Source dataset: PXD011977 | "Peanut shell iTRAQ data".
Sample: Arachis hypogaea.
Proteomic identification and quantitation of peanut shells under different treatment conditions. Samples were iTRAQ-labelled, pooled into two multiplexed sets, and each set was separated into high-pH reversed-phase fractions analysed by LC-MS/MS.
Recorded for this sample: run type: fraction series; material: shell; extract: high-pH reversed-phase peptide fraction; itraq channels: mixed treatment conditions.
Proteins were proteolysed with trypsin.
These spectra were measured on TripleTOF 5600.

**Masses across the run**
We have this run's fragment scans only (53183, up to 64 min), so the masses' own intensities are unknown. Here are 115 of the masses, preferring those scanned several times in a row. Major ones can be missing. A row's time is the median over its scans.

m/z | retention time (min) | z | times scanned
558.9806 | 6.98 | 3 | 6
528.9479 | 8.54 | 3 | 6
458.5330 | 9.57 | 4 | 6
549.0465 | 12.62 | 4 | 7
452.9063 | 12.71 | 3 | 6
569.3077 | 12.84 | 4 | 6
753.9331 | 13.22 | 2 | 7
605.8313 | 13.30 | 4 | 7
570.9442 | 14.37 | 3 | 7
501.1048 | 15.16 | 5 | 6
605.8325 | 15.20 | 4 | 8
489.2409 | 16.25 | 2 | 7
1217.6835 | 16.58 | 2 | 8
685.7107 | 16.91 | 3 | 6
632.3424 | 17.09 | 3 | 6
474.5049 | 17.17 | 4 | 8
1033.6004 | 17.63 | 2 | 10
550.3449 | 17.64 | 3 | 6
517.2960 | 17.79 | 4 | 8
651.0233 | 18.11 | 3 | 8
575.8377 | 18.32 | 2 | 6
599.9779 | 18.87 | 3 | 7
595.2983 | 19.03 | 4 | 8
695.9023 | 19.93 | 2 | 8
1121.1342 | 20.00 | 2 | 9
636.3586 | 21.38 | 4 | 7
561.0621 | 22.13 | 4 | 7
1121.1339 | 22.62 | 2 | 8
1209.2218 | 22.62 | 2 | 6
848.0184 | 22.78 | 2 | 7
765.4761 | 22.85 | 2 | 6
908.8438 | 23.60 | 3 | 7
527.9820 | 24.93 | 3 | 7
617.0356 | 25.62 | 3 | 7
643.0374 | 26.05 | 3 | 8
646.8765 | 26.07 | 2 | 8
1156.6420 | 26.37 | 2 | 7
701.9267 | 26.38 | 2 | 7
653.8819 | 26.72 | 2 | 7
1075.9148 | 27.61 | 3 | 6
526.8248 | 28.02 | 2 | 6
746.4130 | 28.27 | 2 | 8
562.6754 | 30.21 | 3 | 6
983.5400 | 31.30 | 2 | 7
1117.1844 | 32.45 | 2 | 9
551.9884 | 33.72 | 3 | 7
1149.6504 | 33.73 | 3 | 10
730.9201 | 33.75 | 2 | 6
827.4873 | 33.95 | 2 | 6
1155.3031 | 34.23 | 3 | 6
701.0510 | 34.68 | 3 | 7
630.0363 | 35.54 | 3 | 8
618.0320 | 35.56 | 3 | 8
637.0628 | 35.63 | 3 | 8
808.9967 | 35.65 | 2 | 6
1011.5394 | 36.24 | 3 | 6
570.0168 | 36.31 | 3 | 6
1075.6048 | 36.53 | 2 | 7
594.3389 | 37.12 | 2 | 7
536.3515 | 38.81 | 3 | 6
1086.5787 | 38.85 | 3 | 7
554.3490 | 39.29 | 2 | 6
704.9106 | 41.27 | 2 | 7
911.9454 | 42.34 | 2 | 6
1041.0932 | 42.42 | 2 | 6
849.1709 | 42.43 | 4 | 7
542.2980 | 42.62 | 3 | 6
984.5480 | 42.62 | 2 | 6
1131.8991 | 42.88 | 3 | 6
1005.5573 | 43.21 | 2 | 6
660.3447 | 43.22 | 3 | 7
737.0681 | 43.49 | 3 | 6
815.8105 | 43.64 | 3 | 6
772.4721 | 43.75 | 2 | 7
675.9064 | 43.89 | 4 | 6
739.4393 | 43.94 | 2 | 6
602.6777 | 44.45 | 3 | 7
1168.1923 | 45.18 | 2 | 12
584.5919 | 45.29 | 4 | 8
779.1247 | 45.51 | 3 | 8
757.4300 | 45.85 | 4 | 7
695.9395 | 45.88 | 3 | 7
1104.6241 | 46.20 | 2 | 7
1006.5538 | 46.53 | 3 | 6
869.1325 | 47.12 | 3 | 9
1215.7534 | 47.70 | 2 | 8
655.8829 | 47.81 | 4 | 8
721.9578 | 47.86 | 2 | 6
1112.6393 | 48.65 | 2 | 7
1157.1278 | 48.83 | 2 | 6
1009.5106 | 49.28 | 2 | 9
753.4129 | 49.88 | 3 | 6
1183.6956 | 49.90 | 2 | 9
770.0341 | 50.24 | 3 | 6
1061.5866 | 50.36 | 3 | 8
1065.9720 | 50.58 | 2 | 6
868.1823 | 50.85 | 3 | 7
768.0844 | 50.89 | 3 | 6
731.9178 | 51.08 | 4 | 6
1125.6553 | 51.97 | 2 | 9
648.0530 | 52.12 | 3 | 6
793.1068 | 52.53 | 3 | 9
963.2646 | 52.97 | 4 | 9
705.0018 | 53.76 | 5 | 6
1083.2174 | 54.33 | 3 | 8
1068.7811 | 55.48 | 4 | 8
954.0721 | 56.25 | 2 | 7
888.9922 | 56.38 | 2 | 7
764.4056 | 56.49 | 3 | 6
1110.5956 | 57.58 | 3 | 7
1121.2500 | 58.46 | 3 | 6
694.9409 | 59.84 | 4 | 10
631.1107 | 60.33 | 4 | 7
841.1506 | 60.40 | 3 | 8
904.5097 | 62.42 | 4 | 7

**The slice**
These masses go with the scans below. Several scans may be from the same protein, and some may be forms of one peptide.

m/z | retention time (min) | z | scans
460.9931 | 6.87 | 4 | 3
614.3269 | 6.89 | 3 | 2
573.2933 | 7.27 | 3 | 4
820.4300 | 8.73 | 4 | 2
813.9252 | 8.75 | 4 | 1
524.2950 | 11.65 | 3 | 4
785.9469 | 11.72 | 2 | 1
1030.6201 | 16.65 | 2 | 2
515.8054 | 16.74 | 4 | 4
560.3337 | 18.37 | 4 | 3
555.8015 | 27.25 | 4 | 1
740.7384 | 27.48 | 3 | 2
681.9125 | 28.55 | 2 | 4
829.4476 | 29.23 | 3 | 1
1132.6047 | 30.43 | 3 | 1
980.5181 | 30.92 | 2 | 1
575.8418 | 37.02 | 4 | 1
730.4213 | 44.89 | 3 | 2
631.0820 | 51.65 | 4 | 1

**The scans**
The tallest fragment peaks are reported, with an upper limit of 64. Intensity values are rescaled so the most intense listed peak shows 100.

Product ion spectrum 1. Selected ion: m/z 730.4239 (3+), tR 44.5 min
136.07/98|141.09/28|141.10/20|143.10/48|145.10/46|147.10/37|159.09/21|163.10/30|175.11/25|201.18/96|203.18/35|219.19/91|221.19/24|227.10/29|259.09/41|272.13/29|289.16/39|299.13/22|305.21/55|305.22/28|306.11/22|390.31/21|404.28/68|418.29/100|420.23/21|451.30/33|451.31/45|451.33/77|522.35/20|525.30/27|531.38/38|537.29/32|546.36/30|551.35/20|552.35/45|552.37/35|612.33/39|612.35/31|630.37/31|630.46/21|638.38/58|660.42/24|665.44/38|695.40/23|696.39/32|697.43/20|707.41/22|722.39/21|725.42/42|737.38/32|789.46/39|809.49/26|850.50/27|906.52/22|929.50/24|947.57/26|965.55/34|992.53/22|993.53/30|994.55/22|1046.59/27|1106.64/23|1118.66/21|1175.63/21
Ion assignments: y1 +K(itraq8) at 451.31, y2 +T at 552.37, y3 +L at 665.44, b1 +(itraq8)-V at 404.28, b2 +F at 551.35, b3 +S at 638.38, b6 +PEE at 993.53, b8-H2O at 1175.63
Interpretation: (itraq8)-VFSPEEISAM(ox)ILTK(itraq8), 90%
Protein: Luminal-binding protein (Ahy_B03g064597, A0A444ZZW8)

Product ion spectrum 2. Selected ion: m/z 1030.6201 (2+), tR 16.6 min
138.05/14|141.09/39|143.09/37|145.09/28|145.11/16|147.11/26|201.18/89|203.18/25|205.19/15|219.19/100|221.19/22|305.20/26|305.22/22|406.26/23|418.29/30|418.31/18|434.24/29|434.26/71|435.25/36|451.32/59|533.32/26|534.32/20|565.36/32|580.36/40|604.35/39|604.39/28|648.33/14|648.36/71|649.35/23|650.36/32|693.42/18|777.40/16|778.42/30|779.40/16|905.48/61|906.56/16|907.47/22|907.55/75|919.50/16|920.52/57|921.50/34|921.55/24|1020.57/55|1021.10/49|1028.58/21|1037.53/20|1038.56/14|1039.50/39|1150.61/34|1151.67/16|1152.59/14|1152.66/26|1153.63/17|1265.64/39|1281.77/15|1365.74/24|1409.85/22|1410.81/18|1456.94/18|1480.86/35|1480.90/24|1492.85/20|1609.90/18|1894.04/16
Ion assignments: y1 +K(itraq8) at 451.32, y2 +E at 580.36, b1 +(itraq8)-L at 418.29, b3 +AD at 604.35, b8 at 1480.86, b9 +E at 1609.90
Interpretation: (itraq8)-LADK(itraq8)LESDEK(itraq8), 90%
Protein: Luminal-binding protein (Ahy_B03g064597, A0A444ZZW8)

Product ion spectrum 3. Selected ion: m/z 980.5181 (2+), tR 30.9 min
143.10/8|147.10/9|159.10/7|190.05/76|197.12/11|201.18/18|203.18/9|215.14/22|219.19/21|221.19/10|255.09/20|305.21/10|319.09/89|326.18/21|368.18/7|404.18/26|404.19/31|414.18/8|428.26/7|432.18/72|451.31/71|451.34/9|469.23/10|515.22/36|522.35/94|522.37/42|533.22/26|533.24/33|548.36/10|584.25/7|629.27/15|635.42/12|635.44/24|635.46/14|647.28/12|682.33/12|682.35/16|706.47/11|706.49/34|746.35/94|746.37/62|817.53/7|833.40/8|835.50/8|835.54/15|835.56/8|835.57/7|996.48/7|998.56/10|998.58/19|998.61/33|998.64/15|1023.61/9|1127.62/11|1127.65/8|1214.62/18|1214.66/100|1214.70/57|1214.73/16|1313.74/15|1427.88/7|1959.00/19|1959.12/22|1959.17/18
Ion assignments: y1 +K(itraq8) at 451.31, y2 +A at 522.35, y3 +I at 635.44, y4 +A at 706.47, y5 +E at 835.50, y6 +Y at 998.58, y7 +E at 1127.62, y8 +S at 1214.66, y9 +V at 1313.74, b1 +(ac)-M(ox) at 190.05, b2 +E at 319.09, b3 +I at 432.18, b4 +T at 533.22, b5 +N at 647.28, b6 +V at 746.35, b3-CH4SO at 368.18, b4-CH4SO at 469.23, b4-H2O at 515.22, b5-H2O at 629.27, a3 at 404.18
Interpretation: (ac)-M(ox)EITNVSEYEAIAK(itraq8), 99%
Protein: (S)-2-hydroxy-acid oxidase (Ahy_A07g036955, A0A445CHH2)

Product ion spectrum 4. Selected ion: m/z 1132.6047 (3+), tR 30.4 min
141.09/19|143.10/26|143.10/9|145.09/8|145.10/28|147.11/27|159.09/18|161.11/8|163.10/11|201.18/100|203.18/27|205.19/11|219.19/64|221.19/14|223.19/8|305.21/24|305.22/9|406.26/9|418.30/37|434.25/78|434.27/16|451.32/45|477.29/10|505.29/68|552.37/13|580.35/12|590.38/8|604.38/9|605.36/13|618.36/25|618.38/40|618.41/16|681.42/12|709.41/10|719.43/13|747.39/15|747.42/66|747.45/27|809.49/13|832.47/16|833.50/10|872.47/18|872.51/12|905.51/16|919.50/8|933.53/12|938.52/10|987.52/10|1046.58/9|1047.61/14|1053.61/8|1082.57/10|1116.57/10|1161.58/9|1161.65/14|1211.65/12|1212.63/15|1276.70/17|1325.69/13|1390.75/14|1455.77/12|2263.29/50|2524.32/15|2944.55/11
Ion assignments: y1 +K(itraq8) at 451.32, y2 +E at 580.35, y3 +E at 709.41, y4 +Y at 872.47, b1 +(itraq8)-E at 434.25, b2 +A at 505.29, b3 +L at 618.38, b4 +E at 747.42, b6 +WL at 1046.58, a1 at 406.26, a2 at 477.29, a3 at 590.38
Interpretation: (itraq8)-EALEWLDDNQTVEK(itraq8)EDYEEK(itraq8), 90%
Protein: Luminal-binding protein (Ahy_B03g064597, A0A444ZZW8)

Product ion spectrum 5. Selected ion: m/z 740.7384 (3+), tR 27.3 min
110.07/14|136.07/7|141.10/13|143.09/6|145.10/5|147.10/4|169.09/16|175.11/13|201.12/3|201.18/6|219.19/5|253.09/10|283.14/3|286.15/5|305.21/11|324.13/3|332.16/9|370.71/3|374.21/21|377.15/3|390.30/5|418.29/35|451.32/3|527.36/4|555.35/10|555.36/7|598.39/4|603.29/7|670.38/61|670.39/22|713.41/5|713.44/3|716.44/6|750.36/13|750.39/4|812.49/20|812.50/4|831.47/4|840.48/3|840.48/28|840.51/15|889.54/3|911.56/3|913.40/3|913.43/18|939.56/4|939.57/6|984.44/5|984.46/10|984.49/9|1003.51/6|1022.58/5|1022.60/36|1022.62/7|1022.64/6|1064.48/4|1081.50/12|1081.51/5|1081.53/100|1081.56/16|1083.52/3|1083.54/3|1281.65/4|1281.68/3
Ion assignments: y3 +AQR at 374.21, y5 +ND at 603.29, y6 +F at 750.36, y7 +Y at 913.40, y8 +A at 984.46, y9 +P at 1081.51, y11 +TV at 1281.65, b1 +(itraq8)-I at 418.29, b2 +H at 555.36, b3 +D at 670.39, b5 +AV at 840.48, b6 +V at 939.56, y2-NH3 at 286.15, y9-NH3 at 1064.48, b7-H2O at 1022.60, a1 at 390.30, a2 at 527.36, a5 at 812.50, a6 at 911.56, int HDA at 324.13, int PAY at 332.16, int FND at 377.15
Interpretation: (itraq8)-IHDAVVTVPAYFNDAQR, 99%
Protein: Luminal-binding protein (Ahy_B03g064597, A0A444ZZW8)

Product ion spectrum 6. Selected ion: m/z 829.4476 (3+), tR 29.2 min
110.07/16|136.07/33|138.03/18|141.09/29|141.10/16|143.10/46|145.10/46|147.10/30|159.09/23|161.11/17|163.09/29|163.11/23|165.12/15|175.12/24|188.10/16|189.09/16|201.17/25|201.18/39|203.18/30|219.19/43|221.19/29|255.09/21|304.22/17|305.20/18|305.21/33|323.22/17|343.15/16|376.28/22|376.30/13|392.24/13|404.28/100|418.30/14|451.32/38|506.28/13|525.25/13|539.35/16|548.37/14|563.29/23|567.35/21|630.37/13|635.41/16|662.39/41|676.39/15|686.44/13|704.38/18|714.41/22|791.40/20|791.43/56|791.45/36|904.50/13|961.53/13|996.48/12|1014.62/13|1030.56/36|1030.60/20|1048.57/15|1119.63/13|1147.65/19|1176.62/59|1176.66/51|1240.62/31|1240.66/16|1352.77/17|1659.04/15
Ion assignments: y1 +R at 175.12, y9 at 996.48, y11 +PF at 1240.62, b1 +(itraq8)-S at 392.24, b3 +GG at 506.28, b5 +GV at 662.39, b6 +E at 791.43, b7 +L at 904.50, b8 +G at 961.53, b9 +S at 1048.57, b9-H2O at 1030.56, whole tag at 305.21
Interpretation: (itraq8)-SGGGVELGSVVPFTTM(ox)QSAVSR, 90%
Protein: Dihydrolipoamide acetyltransferase component of pyruvate dehydrogenase complex (Ahy_B09g099147, A0A444XTX5)

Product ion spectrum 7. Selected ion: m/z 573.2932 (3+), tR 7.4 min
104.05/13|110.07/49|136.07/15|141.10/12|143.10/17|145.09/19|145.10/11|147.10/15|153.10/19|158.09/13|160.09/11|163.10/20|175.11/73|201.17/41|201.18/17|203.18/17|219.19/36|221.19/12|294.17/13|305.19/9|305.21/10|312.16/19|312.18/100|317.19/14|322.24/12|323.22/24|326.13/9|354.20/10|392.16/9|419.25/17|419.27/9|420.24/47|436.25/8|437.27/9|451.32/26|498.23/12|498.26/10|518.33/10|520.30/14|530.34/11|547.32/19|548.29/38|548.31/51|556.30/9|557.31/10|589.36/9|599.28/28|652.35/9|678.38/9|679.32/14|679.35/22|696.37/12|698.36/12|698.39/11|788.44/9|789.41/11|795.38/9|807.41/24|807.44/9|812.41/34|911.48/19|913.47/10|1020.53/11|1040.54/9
Ion assignments: y2 +HR at 312.18, y4 +AD at 498.23, y5 +T at 599.28, y6 +V at 698.36, y7 +N at 812.41, y8 +V at 911.48, b1 +(itraq8)-N(deam) at 420.24, b2 +Q at 548.31, b3 +M at 679.35, b4 +Q at 807.41, b6 +VN at 1020.53, y2-H2O at 294.17, y7-NH3 at 795.38, a2 at 520.30, whole tag at 305.21
Interpretation: (itraq8)-N(deam)QMQVNVTADHR, 99%
Protein: Dihydrolipoamide acetyltransferase component of pyruvate dehydrogenase complex (Ahy_B09g099147, A0A444XTX5)

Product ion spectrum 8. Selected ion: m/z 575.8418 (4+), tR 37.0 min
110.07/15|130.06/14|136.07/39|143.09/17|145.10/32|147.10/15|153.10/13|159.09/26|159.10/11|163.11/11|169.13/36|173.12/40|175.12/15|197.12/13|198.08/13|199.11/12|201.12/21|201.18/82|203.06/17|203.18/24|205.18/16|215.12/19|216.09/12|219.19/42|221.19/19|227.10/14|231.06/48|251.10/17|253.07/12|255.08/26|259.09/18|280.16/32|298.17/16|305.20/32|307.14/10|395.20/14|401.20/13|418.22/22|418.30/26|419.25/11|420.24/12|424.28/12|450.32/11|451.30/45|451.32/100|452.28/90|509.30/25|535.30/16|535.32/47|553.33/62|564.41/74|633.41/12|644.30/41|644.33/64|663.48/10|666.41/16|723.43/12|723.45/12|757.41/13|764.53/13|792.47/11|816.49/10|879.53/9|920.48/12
Ion assignments: y1 +K(itraq8) at 451.32, y2 +L at 564.41, y3 +V at 663.48, y4 +T at 764.53, b1 +(itraq8)-F at 452.28, b2 +T at 553.33, b3 +I at 666.41, b4 +G at 723.43, b2-H2O at 535.32, b5-H2O at 792.47, a1 at 424.28
Interpretation: (itraq8)-FTIGSSQSIDPVTVLK(itraq8), 90%
Protein: Mitochondrial outer membrane protein porin (Ahy_A01g001510, A0A445ENH5)

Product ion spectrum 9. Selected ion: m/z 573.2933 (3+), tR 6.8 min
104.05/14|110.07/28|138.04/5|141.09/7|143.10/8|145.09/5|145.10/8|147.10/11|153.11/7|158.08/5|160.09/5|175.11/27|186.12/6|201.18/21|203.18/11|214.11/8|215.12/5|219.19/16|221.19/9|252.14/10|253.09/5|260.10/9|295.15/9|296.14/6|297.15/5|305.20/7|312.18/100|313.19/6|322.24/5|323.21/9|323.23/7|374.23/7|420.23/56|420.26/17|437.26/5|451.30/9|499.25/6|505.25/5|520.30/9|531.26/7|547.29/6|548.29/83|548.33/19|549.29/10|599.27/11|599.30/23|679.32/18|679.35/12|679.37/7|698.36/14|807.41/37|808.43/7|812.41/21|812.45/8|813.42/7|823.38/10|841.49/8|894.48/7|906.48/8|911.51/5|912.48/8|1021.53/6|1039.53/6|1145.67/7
Same precursor as scan 7. Shared peaks include scan 7's b1, b2, b3, b4, y2, y6 and y7.
Ion assignments: y2 +HR at 312.18, y3(2+) +D at 214.11, y5 +TA at 599.30, y6 +V at 698.36, y7 +N at 812.41, y9 +QV at 1039.53, b1 +(itraq8)-N(deam) at 420.23, b2 +Q at 548.29, b3 +M at 679.35, b4 +Q at 807.41, y2-NH3 at 295.15, y9-H2O at 1021.53, b2-NH3 at 531.26, a2 at 520.30, int VNV at 313.19
Interpretation: (itraq8)-N(deam)QMQVNVTADHR, 98%
Protein: Dihydrolipoamide acetyltransferase component of pyruvate dehydrogenase complex (Ahy_B09g099147, A0A444XTX5)

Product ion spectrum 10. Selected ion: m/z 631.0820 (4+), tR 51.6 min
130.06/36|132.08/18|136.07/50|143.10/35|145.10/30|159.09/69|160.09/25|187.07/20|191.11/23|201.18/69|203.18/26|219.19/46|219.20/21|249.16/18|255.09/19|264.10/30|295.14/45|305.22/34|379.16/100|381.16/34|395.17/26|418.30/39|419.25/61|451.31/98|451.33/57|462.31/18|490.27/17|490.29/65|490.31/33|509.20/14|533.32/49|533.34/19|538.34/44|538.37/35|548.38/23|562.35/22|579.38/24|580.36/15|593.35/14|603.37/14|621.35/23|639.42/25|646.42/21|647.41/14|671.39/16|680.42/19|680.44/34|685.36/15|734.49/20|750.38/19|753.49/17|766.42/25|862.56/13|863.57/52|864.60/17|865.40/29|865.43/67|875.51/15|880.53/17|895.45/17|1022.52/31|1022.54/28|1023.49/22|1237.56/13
Ion assignments: y1 +K(itraq8) at 451.31, y2 +Q at 579.38, y3 +T at 680.42, y5 +SL at 880.53, b1 +(itraq8)-N at 419.25, b2 +A at 490.29, b4 +ME at 750.38, b5 +D at 865.40, b8 +WGE at 1237.56, y2-NH3 at 562.35
Interpretation: (itraq8)-NAMEDWGELYQSLTQK(itraq8), 99%
Protein: Uncharacterized protein (Ahy_A10g046965, A0A445B125)

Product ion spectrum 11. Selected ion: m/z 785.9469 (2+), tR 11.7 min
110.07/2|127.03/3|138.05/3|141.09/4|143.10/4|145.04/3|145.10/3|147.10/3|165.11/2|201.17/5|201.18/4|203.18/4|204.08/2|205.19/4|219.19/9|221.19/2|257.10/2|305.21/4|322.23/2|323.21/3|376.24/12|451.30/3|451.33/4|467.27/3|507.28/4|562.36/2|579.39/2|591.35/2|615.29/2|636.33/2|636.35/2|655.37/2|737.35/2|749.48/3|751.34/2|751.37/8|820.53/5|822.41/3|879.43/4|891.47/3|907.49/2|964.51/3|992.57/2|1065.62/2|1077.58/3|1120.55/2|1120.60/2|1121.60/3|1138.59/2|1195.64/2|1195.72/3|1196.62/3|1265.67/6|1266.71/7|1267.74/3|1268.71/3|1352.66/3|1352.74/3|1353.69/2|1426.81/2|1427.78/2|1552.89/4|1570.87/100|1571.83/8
Ion assignments: y1 +K(itraq8) at 451.33, y2 +Q at 579.39, y4 +GL at 749.48, y5 +A at 820.53, y8 +MED at 1195.64, b1 +(itraq8)-A at 376.24, b2 +M at 507.28, b3 +E at 636.33, b4 +D at 751.37, b5 +A at 822.41, b6 +G at 879.43, b8 +LQ at 1120.55, y2-NH3 at 562.36, prec at 1570.87
Interpretation: (itraq8)-AMEDAGLQK(itraq8), 99%
Protein: Luminal-binding protein (Ahy_B03g064597, A0A444ZZW8)

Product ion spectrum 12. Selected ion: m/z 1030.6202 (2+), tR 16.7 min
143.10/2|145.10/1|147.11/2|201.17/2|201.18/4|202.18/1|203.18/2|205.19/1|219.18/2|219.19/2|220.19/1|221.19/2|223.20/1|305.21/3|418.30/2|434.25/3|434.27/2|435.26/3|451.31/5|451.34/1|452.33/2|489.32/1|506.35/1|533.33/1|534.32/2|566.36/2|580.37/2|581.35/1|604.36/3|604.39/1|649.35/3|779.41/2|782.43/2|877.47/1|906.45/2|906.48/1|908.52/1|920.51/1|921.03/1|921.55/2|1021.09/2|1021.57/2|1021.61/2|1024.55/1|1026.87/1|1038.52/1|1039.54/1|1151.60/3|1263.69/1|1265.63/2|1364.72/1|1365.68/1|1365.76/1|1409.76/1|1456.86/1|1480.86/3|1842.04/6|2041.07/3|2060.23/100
The same precursor as scan 2 and at about the same time. Recurring here: scan 2's b3, b8, y1 and y2.
Ion assignments: y1 +K(itraq8) at 451.31, y2 +E at 580.37, y4 +SD at 782.43, y6 +LE at 1024.55, y7 +K(itraq8) at 1456.86, b1 +(itraq8)-L at 418.30, b3 +AD at 604.36, b8 at 1480.86, b5-H2O(2+) at 566.36, prec-H2O(2+) at 1021.61, prec at 2060.23
Interpretation: (itraq8)-LADK(itraq8)LESDEK(itraq8), 90%
Protein: Luminal-binding protein (Ahy_B03g064597, A0A444ZZW8)

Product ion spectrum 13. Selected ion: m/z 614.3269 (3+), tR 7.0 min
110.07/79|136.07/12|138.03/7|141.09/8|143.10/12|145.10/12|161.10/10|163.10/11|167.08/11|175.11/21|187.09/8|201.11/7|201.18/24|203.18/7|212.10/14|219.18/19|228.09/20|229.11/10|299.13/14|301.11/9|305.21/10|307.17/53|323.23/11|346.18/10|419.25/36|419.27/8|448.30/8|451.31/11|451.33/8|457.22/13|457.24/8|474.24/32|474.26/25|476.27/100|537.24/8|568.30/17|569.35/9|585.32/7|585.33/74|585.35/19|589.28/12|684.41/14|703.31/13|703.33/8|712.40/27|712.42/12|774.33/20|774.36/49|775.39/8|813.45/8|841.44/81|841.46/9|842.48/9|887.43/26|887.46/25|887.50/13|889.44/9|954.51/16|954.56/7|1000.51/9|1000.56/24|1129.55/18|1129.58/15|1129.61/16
Ion assignments: y3 +GNR at 346.18, y4 +Q at 474.24, y5 +D at 589.28, y6 +N at 703.31, y7 +A at 774.36, y8 +I at 887.43, y9 +I at 1000.51, y10 +E at 1129.55, b1 +(itraq8)-N at 419.25, b2 +G at 476.27, b3(2+) +H at 307.17, b4 +V at 712.40, b5 +E at 841.44, b6 +I at 954.51, y4-NH3 at 457.22, y4-NH3(2+) at 229.11, y13-NH3(2+) at 703.33, a3 at 585.35, a4 at 684.41, a5 at 813.45, int AND at 301.11, whole tag at 305.21
Interpretation: (itraq8)-NGHVEIIANDQGNR, 99%
Protein: Luminal-binding protein (Ahy_B03g064597, A0A444ZZW8)

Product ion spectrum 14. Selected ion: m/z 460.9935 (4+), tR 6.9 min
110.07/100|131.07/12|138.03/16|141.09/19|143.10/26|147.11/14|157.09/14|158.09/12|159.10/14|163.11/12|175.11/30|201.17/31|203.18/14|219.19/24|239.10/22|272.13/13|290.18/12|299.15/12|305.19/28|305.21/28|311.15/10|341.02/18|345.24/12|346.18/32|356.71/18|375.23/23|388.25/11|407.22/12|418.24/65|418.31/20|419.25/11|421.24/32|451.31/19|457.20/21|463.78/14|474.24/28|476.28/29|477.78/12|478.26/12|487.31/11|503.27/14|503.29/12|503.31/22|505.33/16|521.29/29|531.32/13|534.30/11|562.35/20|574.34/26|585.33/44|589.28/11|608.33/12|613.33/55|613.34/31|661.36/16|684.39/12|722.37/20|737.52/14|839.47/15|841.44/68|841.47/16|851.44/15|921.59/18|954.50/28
Same neutral mass as scan 13, at another charge and at about the same time. Shared peaks include that scan's b1, b2, b5, y3 and y4.
Ion assignments: y3 +GNR at 346.18, y4 +Q at 474.24, b1 +(itraq8)-N at 419.25, b2 +G at 476.28, b3 +H at 613.34, b4(2+) +V at 356.71, b5 +E at 841.44, b7(2+) +II at 534.30, a3 at 585.33
Interpretation: (itraq8)-NGHVEIIANDQGNR, 99%
Protein: Luminal-binding protein (Ahy_B03g064597, A0A444ZZW8)

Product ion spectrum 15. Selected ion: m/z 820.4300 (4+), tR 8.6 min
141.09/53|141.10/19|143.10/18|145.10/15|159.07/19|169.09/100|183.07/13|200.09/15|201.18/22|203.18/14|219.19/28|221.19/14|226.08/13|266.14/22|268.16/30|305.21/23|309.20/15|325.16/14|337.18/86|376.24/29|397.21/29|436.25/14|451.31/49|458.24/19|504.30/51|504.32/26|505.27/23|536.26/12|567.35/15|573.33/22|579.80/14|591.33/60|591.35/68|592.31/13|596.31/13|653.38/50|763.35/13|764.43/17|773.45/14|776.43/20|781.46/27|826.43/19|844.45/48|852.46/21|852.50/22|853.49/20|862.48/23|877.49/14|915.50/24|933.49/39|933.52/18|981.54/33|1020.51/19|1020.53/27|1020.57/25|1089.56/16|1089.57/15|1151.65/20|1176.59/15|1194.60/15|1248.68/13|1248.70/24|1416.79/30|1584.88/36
Ion assignments: y1 +K(itraq8) at 451.31, y3 +SD at 653.38, y5 +AQ at 852.46, y6 +E at 981.54, y8 +AV at 1151.65, y9 +P at 1248.68, y11 +PA at 1416.79, y13 +PA at 1584.88, b2 +(itraq8)-AQ at 504.32, b3 +S at 591.33, b7 at 933.49, b8 +S at 1020.53, b10 +SS at 1194.60, b3-H2O at 573.33, b6-H2O at 844.45, b7-H2O at 915.50, b9-H2O at 1089.56, b10-H2O at 1176.59, int PAVE at 397.21, int PAVEAQ at 596.31
Interpretation: (itraq8)-AQSPSSASSSASSSPAPAPAPAVEAQSDK(itraq8), 90%
Protein: Dihydrolipoamide acetyltransferase component of pyruvate dehydrogenase complex (Ahy_B09g099147, A0A444XTX5)

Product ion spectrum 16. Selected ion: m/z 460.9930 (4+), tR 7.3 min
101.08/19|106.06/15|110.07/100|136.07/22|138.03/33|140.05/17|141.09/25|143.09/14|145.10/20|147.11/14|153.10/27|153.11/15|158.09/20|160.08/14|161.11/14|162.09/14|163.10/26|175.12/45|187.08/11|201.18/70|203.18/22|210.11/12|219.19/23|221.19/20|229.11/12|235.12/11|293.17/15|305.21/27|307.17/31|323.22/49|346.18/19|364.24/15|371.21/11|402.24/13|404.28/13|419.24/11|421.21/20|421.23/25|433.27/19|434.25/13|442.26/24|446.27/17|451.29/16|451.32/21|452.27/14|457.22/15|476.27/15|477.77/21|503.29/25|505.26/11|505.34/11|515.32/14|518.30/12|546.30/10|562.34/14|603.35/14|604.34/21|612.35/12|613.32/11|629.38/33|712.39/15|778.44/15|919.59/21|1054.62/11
The same precursor as scan 14 and at about the same time. Shared peaks include that scan's b1, b3 and y3.
Ion assignments: y1 +R at 175.12, y3 +GN at 346.18, b1 +(itraq8)-N at 419.24, b2 +G at 476.27, b3 +H at 613.32, b3(2+) at 307.17, b4 +V at 712.39, b5(2+) +E at 421.21, b6(2+) +I at 477.77, y4-NH3 at 457.22, y4-NH3(2+) at 229.11, whole tag at 305.21
Interpretation: (itraq8)-NGHVEIIANDQGNR, 99%
Protein: Luminal-binding protein (Ahy_B03g064597, A0A444ZZW8)

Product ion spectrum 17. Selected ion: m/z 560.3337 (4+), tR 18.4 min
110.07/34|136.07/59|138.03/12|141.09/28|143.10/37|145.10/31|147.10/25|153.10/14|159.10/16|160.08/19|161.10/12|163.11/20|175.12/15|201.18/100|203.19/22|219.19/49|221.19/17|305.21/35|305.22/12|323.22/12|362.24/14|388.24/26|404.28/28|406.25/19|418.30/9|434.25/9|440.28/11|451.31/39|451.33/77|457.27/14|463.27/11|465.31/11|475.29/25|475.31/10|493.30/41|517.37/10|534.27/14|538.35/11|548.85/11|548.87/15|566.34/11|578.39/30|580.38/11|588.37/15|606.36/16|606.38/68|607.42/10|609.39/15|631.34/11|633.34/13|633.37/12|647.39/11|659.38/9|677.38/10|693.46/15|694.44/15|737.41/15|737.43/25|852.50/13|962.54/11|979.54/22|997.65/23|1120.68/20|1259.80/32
Ion assignments: y4(2+) at 548.87, y5 +Y at 1259.80, y6(2+) +Q at 694.44, b2 +(itraq8)-TS at 493.30, b3 +L at 606.38, b2-H2O at 475.29, b3-H2O at 588.37, a2 at 465.31, a3 at 578.39
Interpretation: (itraq8)-TSLMNQYVNK(itraq8)K(itraq8), 99%
Protein: Ras-related protein Rab7 (Ahy_B03g068119, M1FT17)

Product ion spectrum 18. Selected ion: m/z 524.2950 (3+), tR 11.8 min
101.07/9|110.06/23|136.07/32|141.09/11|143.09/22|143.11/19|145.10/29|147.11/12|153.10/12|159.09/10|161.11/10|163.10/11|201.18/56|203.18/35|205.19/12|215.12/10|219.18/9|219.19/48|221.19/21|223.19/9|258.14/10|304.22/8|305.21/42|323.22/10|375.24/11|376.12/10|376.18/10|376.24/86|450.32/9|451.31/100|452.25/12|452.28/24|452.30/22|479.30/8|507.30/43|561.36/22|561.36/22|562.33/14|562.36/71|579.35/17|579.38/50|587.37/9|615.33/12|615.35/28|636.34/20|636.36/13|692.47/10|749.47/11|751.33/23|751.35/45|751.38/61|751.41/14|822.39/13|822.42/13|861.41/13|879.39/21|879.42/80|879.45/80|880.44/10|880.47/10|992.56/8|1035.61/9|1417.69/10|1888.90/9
Same neutral mass as scan 11, in a different charge state and at about the same time. The peaks in common include scan 11's b1, b3, b4, b6, y2 and y4.
Ion assignments: y1 +K(itraq8) at 451.31, y2 +Q at 579.38, y3 +L at 692.47, y4 +G at 749.47, y4(2+) at 375.24, b1 +(itraq8)-A at 376.24, b2 +M at 507.30, b3 +E at 636.34, b4 +D at 751.35, b5 +A at 822.39, b6 +G at 879.42, y2-H2O at 561.36, y2-NH3 at 562.36, b6-H2O at 861.41, a2 at 479.30, int MED at 376.12
Interpretation: (itraq8)-AMEDAGLQK(itraq8), 99%
Protein: Luminal-binding protein (Ahy_B03g064597, A0A444ZZW8)

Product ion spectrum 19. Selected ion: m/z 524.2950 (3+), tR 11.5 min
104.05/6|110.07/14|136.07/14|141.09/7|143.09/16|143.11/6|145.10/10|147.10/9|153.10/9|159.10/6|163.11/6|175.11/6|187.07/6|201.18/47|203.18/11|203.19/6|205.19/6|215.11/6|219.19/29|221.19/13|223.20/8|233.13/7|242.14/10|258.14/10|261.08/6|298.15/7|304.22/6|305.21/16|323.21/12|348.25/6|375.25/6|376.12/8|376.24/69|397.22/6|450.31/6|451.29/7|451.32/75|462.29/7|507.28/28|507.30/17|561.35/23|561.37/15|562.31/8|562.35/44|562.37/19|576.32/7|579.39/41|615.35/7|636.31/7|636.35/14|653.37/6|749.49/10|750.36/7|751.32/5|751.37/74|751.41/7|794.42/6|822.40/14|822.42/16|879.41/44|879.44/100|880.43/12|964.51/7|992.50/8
Same precursor as scan 18 and at about the same time. Shared peaks include scan 18's b1, b4, b5, b6, y1, y2, y4 and y4(2+).
Ion assignments: y1 +K(itraq8) at 451.32, y2 +Q at 579.39, y4 +GL at 749.49, y4(2+) at 375.25, b1 +(itraq8)-A at 376.24, b2 +M at 507.28, b4 +ED at 751.37, b5 +A at 822.40, b6 +G at 879.41, b7 +L at 992.50, y2-H2O at 561.37, y2-NH3 at 562.35, a7 at 964.51, int MED at 376.12
Interpretation: (itraq8)-AMEDAGLQK(itraq8), 99%
Protein: Luminal-binding protein (Ahy_B03g064597, A0A444ZZW8)

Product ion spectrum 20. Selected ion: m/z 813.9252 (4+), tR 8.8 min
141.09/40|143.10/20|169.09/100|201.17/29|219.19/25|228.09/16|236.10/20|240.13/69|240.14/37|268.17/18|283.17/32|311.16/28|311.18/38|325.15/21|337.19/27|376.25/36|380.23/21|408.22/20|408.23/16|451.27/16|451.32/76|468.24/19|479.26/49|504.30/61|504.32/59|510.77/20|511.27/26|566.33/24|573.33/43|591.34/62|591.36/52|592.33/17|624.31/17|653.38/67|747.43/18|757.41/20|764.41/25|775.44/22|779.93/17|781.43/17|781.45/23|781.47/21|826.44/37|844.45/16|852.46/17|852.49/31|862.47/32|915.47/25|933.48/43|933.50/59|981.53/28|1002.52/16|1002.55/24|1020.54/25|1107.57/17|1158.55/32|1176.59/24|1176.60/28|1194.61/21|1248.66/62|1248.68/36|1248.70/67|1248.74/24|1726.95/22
Ion assignments: y1 +K(itraq8) at 451.32, y2 +D at 566.33, y3 +S at 653.38, y4 +Q at 781.43, y5 +A at 852.46, y6 +E at 981.53, y9 +PAV at 1248.68, y13(2+) at 779.93, y15 +PA at 1726.95, b1 +(itraq8)-A at 376.25, b2 +Q at 504.30, b3 +S at 591.34, b5 +PS at 775.44, b6 +S at 862.47, b7 +A at 933.50, b8 +S at 1020.54, b9 +S at 1107.57, b10 +S at 1194.61, y4-NH3 at 764.41, b3-H2O at 573.33, b5-H2O at 757.41, b6-H2O at 844.45, b7-H2O at 915.47, b8-H2O at 1002.52, b10-H2O at 1176.59, int APA at 240.14, int PAV at 268.17, int APAA at 311.18, int PAPAAA at 479.26
Interpretation: (itraq8)-AQSPSSASSSASSSPAPAAAPAVEAQSDK(itraq8), 99%
Protein: a variant or close relative of Dihydrolipoamide acetyltransferase component of pyruvate dehydrogenase complex (Ahy_B09g099147, A0A444XTX5)

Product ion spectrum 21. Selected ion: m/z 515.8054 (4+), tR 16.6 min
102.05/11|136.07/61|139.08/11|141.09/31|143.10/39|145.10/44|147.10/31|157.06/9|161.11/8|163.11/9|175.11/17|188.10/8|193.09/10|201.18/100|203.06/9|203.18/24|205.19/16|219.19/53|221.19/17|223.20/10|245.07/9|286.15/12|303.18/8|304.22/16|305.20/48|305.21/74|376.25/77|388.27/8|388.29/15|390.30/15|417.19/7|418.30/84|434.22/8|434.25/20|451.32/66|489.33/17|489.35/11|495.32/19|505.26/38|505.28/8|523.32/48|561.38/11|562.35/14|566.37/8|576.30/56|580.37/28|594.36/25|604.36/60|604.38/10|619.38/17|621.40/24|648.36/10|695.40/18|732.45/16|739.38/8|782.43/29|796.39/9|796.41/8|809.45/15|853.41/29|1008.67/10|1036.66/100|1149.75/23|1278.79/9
Same neutral mass as scan 2, at another charge and at about the same time. Recurring here: that scan's b1, b3, y1 and y2.
Ion assignments: y1 +K(itraq8) at 451.32, y2 +E at 580.37, y3 +D at 695.40, y4 +S at 782.43, b1 +(itraq8)-L at 418.30, b2 +A at 489.33, b3 +D at 604.36, b4 +K(itraq8) at 1036.66, b5 +L at 1149.75, b6 +E at 1278.79, y2-H2O at 562.35, b5-H2O(2+) at 566.37, a1 at 390.30, a4 at 1008.67, int ADK(itraq8) at 619.38, int ADK(itraq8)L at 732.45
Interpretation: (itraq8)-LADK(itraq8)LESDEK(itraq8), 99%
Protein: Luminal-binding protein (Ahy_B03g064597, A0A444ZZW8)

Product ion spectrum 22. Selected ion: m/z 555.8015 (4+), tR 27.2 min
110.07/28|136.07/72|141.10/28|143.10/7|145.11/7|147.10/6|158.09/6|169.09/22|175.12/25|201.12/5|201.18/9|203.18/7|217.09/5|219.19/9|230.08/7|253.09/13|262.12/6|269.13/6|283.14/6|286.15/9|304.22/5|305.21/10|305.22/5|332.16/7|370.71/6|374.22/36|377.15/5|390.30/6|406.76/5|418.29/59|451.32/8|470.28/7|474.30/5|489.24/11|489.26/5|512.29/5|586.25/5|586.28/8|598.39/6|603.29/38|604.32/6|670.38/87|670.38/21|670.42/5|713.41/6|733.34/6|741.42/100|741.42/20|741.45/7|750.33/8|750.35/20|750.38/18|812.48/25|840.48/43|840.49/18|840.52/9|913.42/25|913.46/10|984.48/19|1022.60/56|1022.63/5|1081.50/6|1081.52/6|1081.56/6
The same neutral mass as scan 5, at another charge and at about the same time. Shared peaks include scan 5's b1, b3, b5, y3, y5, y6, y7 and y9.
Ion assignments: y1 +R at 175.12, y3 +AQ at 374.22, y4 +D at 489.24, y5 +N at 603.29, y6 +F at 750.35, y7 +Y at 913.42, y9 +PA at 1081.50, b1 +(itraq8)-I at 418.29, b3 +HD at 670.38, b4 +A at 741.42, b5 +V at 840.49, b6(2+) +V at 470.28, y2-NH3 at 286.15, y5-NH3 at 586.25, b7-H2O at 1022.60, a1 at 390.30, int PAY at 332.16, int FND at 377.15
Interpretation: (itraq8)-IHDAVVTVPAYFNDAQR, 99%
Protein: Luminal-binding protein (Ahy_B03g064597, A0A444ZZW8)

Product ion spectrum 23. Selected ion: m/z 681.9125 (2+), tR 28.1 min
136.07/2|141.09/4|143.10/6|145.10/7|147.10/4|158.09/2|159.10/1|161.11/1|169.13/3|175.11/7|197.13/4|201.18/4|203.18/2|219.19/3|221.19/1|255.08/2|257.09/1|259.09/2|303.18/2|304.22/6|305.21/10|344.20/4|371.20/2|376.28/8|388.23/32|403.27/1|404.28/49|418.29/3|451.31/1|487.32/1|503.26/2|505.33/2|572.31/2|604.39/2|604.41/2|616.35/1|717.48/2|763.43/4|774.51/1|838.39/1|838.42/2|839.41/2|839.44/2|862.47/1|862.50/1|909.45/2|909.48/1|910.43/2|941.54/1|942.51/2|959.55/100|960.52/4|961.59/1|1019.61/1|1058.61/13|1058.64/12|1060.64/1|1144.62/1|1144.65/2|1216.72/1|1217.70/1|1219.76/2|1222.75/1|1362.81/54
Ion assignments: y4 at 388.23, y5 +D at 503.26, y6 +L at 616.35, y8 +VF at 862.47, y9 +P at 959.55, b1 +(itraq8)-V at 404.28, y1-NH3 at 158.09, y4-NH3 at 371.20, y9-NH3 at 942.51, a1 at 376.28, prec at 1362.81, int PVF at 344.20, int PVFLD at 572.31
Interpretation: (itraq8)-VPVFLDGGVR, 98%
Protein: (S)-2-hydroxy-acid oxidase (Ahy_A07g036955, A0A445CHH2)

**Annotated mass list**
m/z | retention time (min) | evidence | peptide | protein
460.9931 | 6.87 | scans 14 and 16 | (itraq8)-NGHVEIIANDQGNR | Luminal-binding protein (A0A444ZZW8)
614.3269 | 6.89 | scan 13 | (itraq8)-NGHVEIIANDQGNR | Luminal-binding protein (A0A444ZZW8)
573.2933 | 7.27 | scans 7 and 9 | (itraq8)-N(deam)QMQVNVTADHR | Dihydrolipoamide acetyltransferase component of pyruvate dehydrogenase complex (A0A444XTX5)
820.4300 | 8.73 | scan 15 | (itraq8)-AQSPSSASSSASSSPAPAPAPAVEAQSDK(itraq8) | Dihydrolipoamide acetyltransferase component of pyruvate dehydrogenase complex (A0A444XTX5)
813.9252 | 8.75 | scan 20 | (itraq8)-AQSPSSASSSASSSPAPAAAPAVEAQSDK(itraq8) | a variant or close relative of Dihydrolipoamide acetyltransferase component of pyruvate dehydrogenase complex (A0A444XTX5)
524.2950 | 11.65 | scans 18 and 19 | (itraq8)-AMEDAGLQK(itraq8) | Luminal-binding protein (A0A444ZZW8)
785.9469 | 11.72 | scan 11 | (itraq8)-AMEDAGLQK(itraq8) | Luminal-binding protein (A0A444ZZW8)
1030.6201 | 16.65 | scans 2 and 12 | (itraq8)-LADK(itraq8)LESDEK(itraq8) | Luminal-binding protein (A0A444ZZW8)
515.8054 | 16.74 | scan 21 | (itraq8)-LADK(itraq8)LESDEK(itraq8) | Luminal-binding protein (A0A444ZZW8)
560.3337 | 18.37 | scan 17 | (itraq8)-TSLMNQYVNK(itraq8)K(itraq8) | Ras-related protein Rab7 (M1FT17)
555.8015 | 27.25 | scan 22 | (itraq8)-IHDAVVTVPAYFNDAQR | Luminal-binding protein (A0A444ZZW8)
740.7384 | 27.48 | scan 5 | (itraq8)-IHDAVVTVPAYFNDAQR | Luminal-binding protein (A0A444ZZW8)
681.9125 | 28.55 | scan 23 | (itraq8)-VPVFLDGGVR | (S)-2-hydroxy-acid oxidase (A0A445CHH2)
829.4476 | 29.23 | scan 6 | (itraq8)-SGGGVELGSVVPFTTM(ox)QSAVSR | Dihydrolipoamide acetyltransferase component of pyruvate dehydrogenase complex (A0A444XTX5)
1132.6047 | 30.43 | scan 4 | (itraq8)-EALEWLDDNQTVEK(itraq8)EDYEEK(itraq8) | Luminal-binding protein (A0A444ZZW8)
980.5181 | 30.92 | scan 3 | (ac)-M(ox)EITNVSEYEAIAK(itraq8) | (S)-2-hydroxy-acid oxidase (A0A445CHH2)
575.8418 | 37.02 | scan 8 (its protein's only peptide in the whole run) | (itraq8)-FTIGSSQSIDPVTVLK(itraq8) | Mitochondrial outer membrane protein porin (A0A445ENH5) (rests on one peptide)
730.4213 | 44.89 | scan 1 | (itraq8)-VFSPEEISAM(ox)ILTK(itraq8) | Luminal-binding protein (A0A444ZZW8)
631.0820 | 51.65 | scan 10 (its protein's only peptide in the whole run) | (itraq8)-NAMEDWGELYQSLTQK(itraq8) | Uncharacterized protein (A0A445B125) (rests on one peptide)

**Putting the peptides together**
- Scans 1, 2, 4, 5, 11, 12, 13, 14, 16, 18, 19, 21 and 22: 6 peptides of Luminal-binding protein (Ahy_B03g064597, A0A444ZZW8). These scans cover residues 54-67, 145-158, 171-187, 351-359, 590-599 and 608-627 of its 666 residues.
- Scans 3 and 23: 2 peptides of (S)-2-hydroxy-acid oxidase (Ahy_A07g036955, A0A445CHH2). These scans cover residues 1-14 and 280-289 of its 371 residues.
- Scans 6, 7, 9, 15 and 20: 4 peptides of Dihydrolipoamide acetyltransferase component of pyruvate dehydrogenase complex (Ahy_B09g099147, A0A444XTX5) or of its close relatives.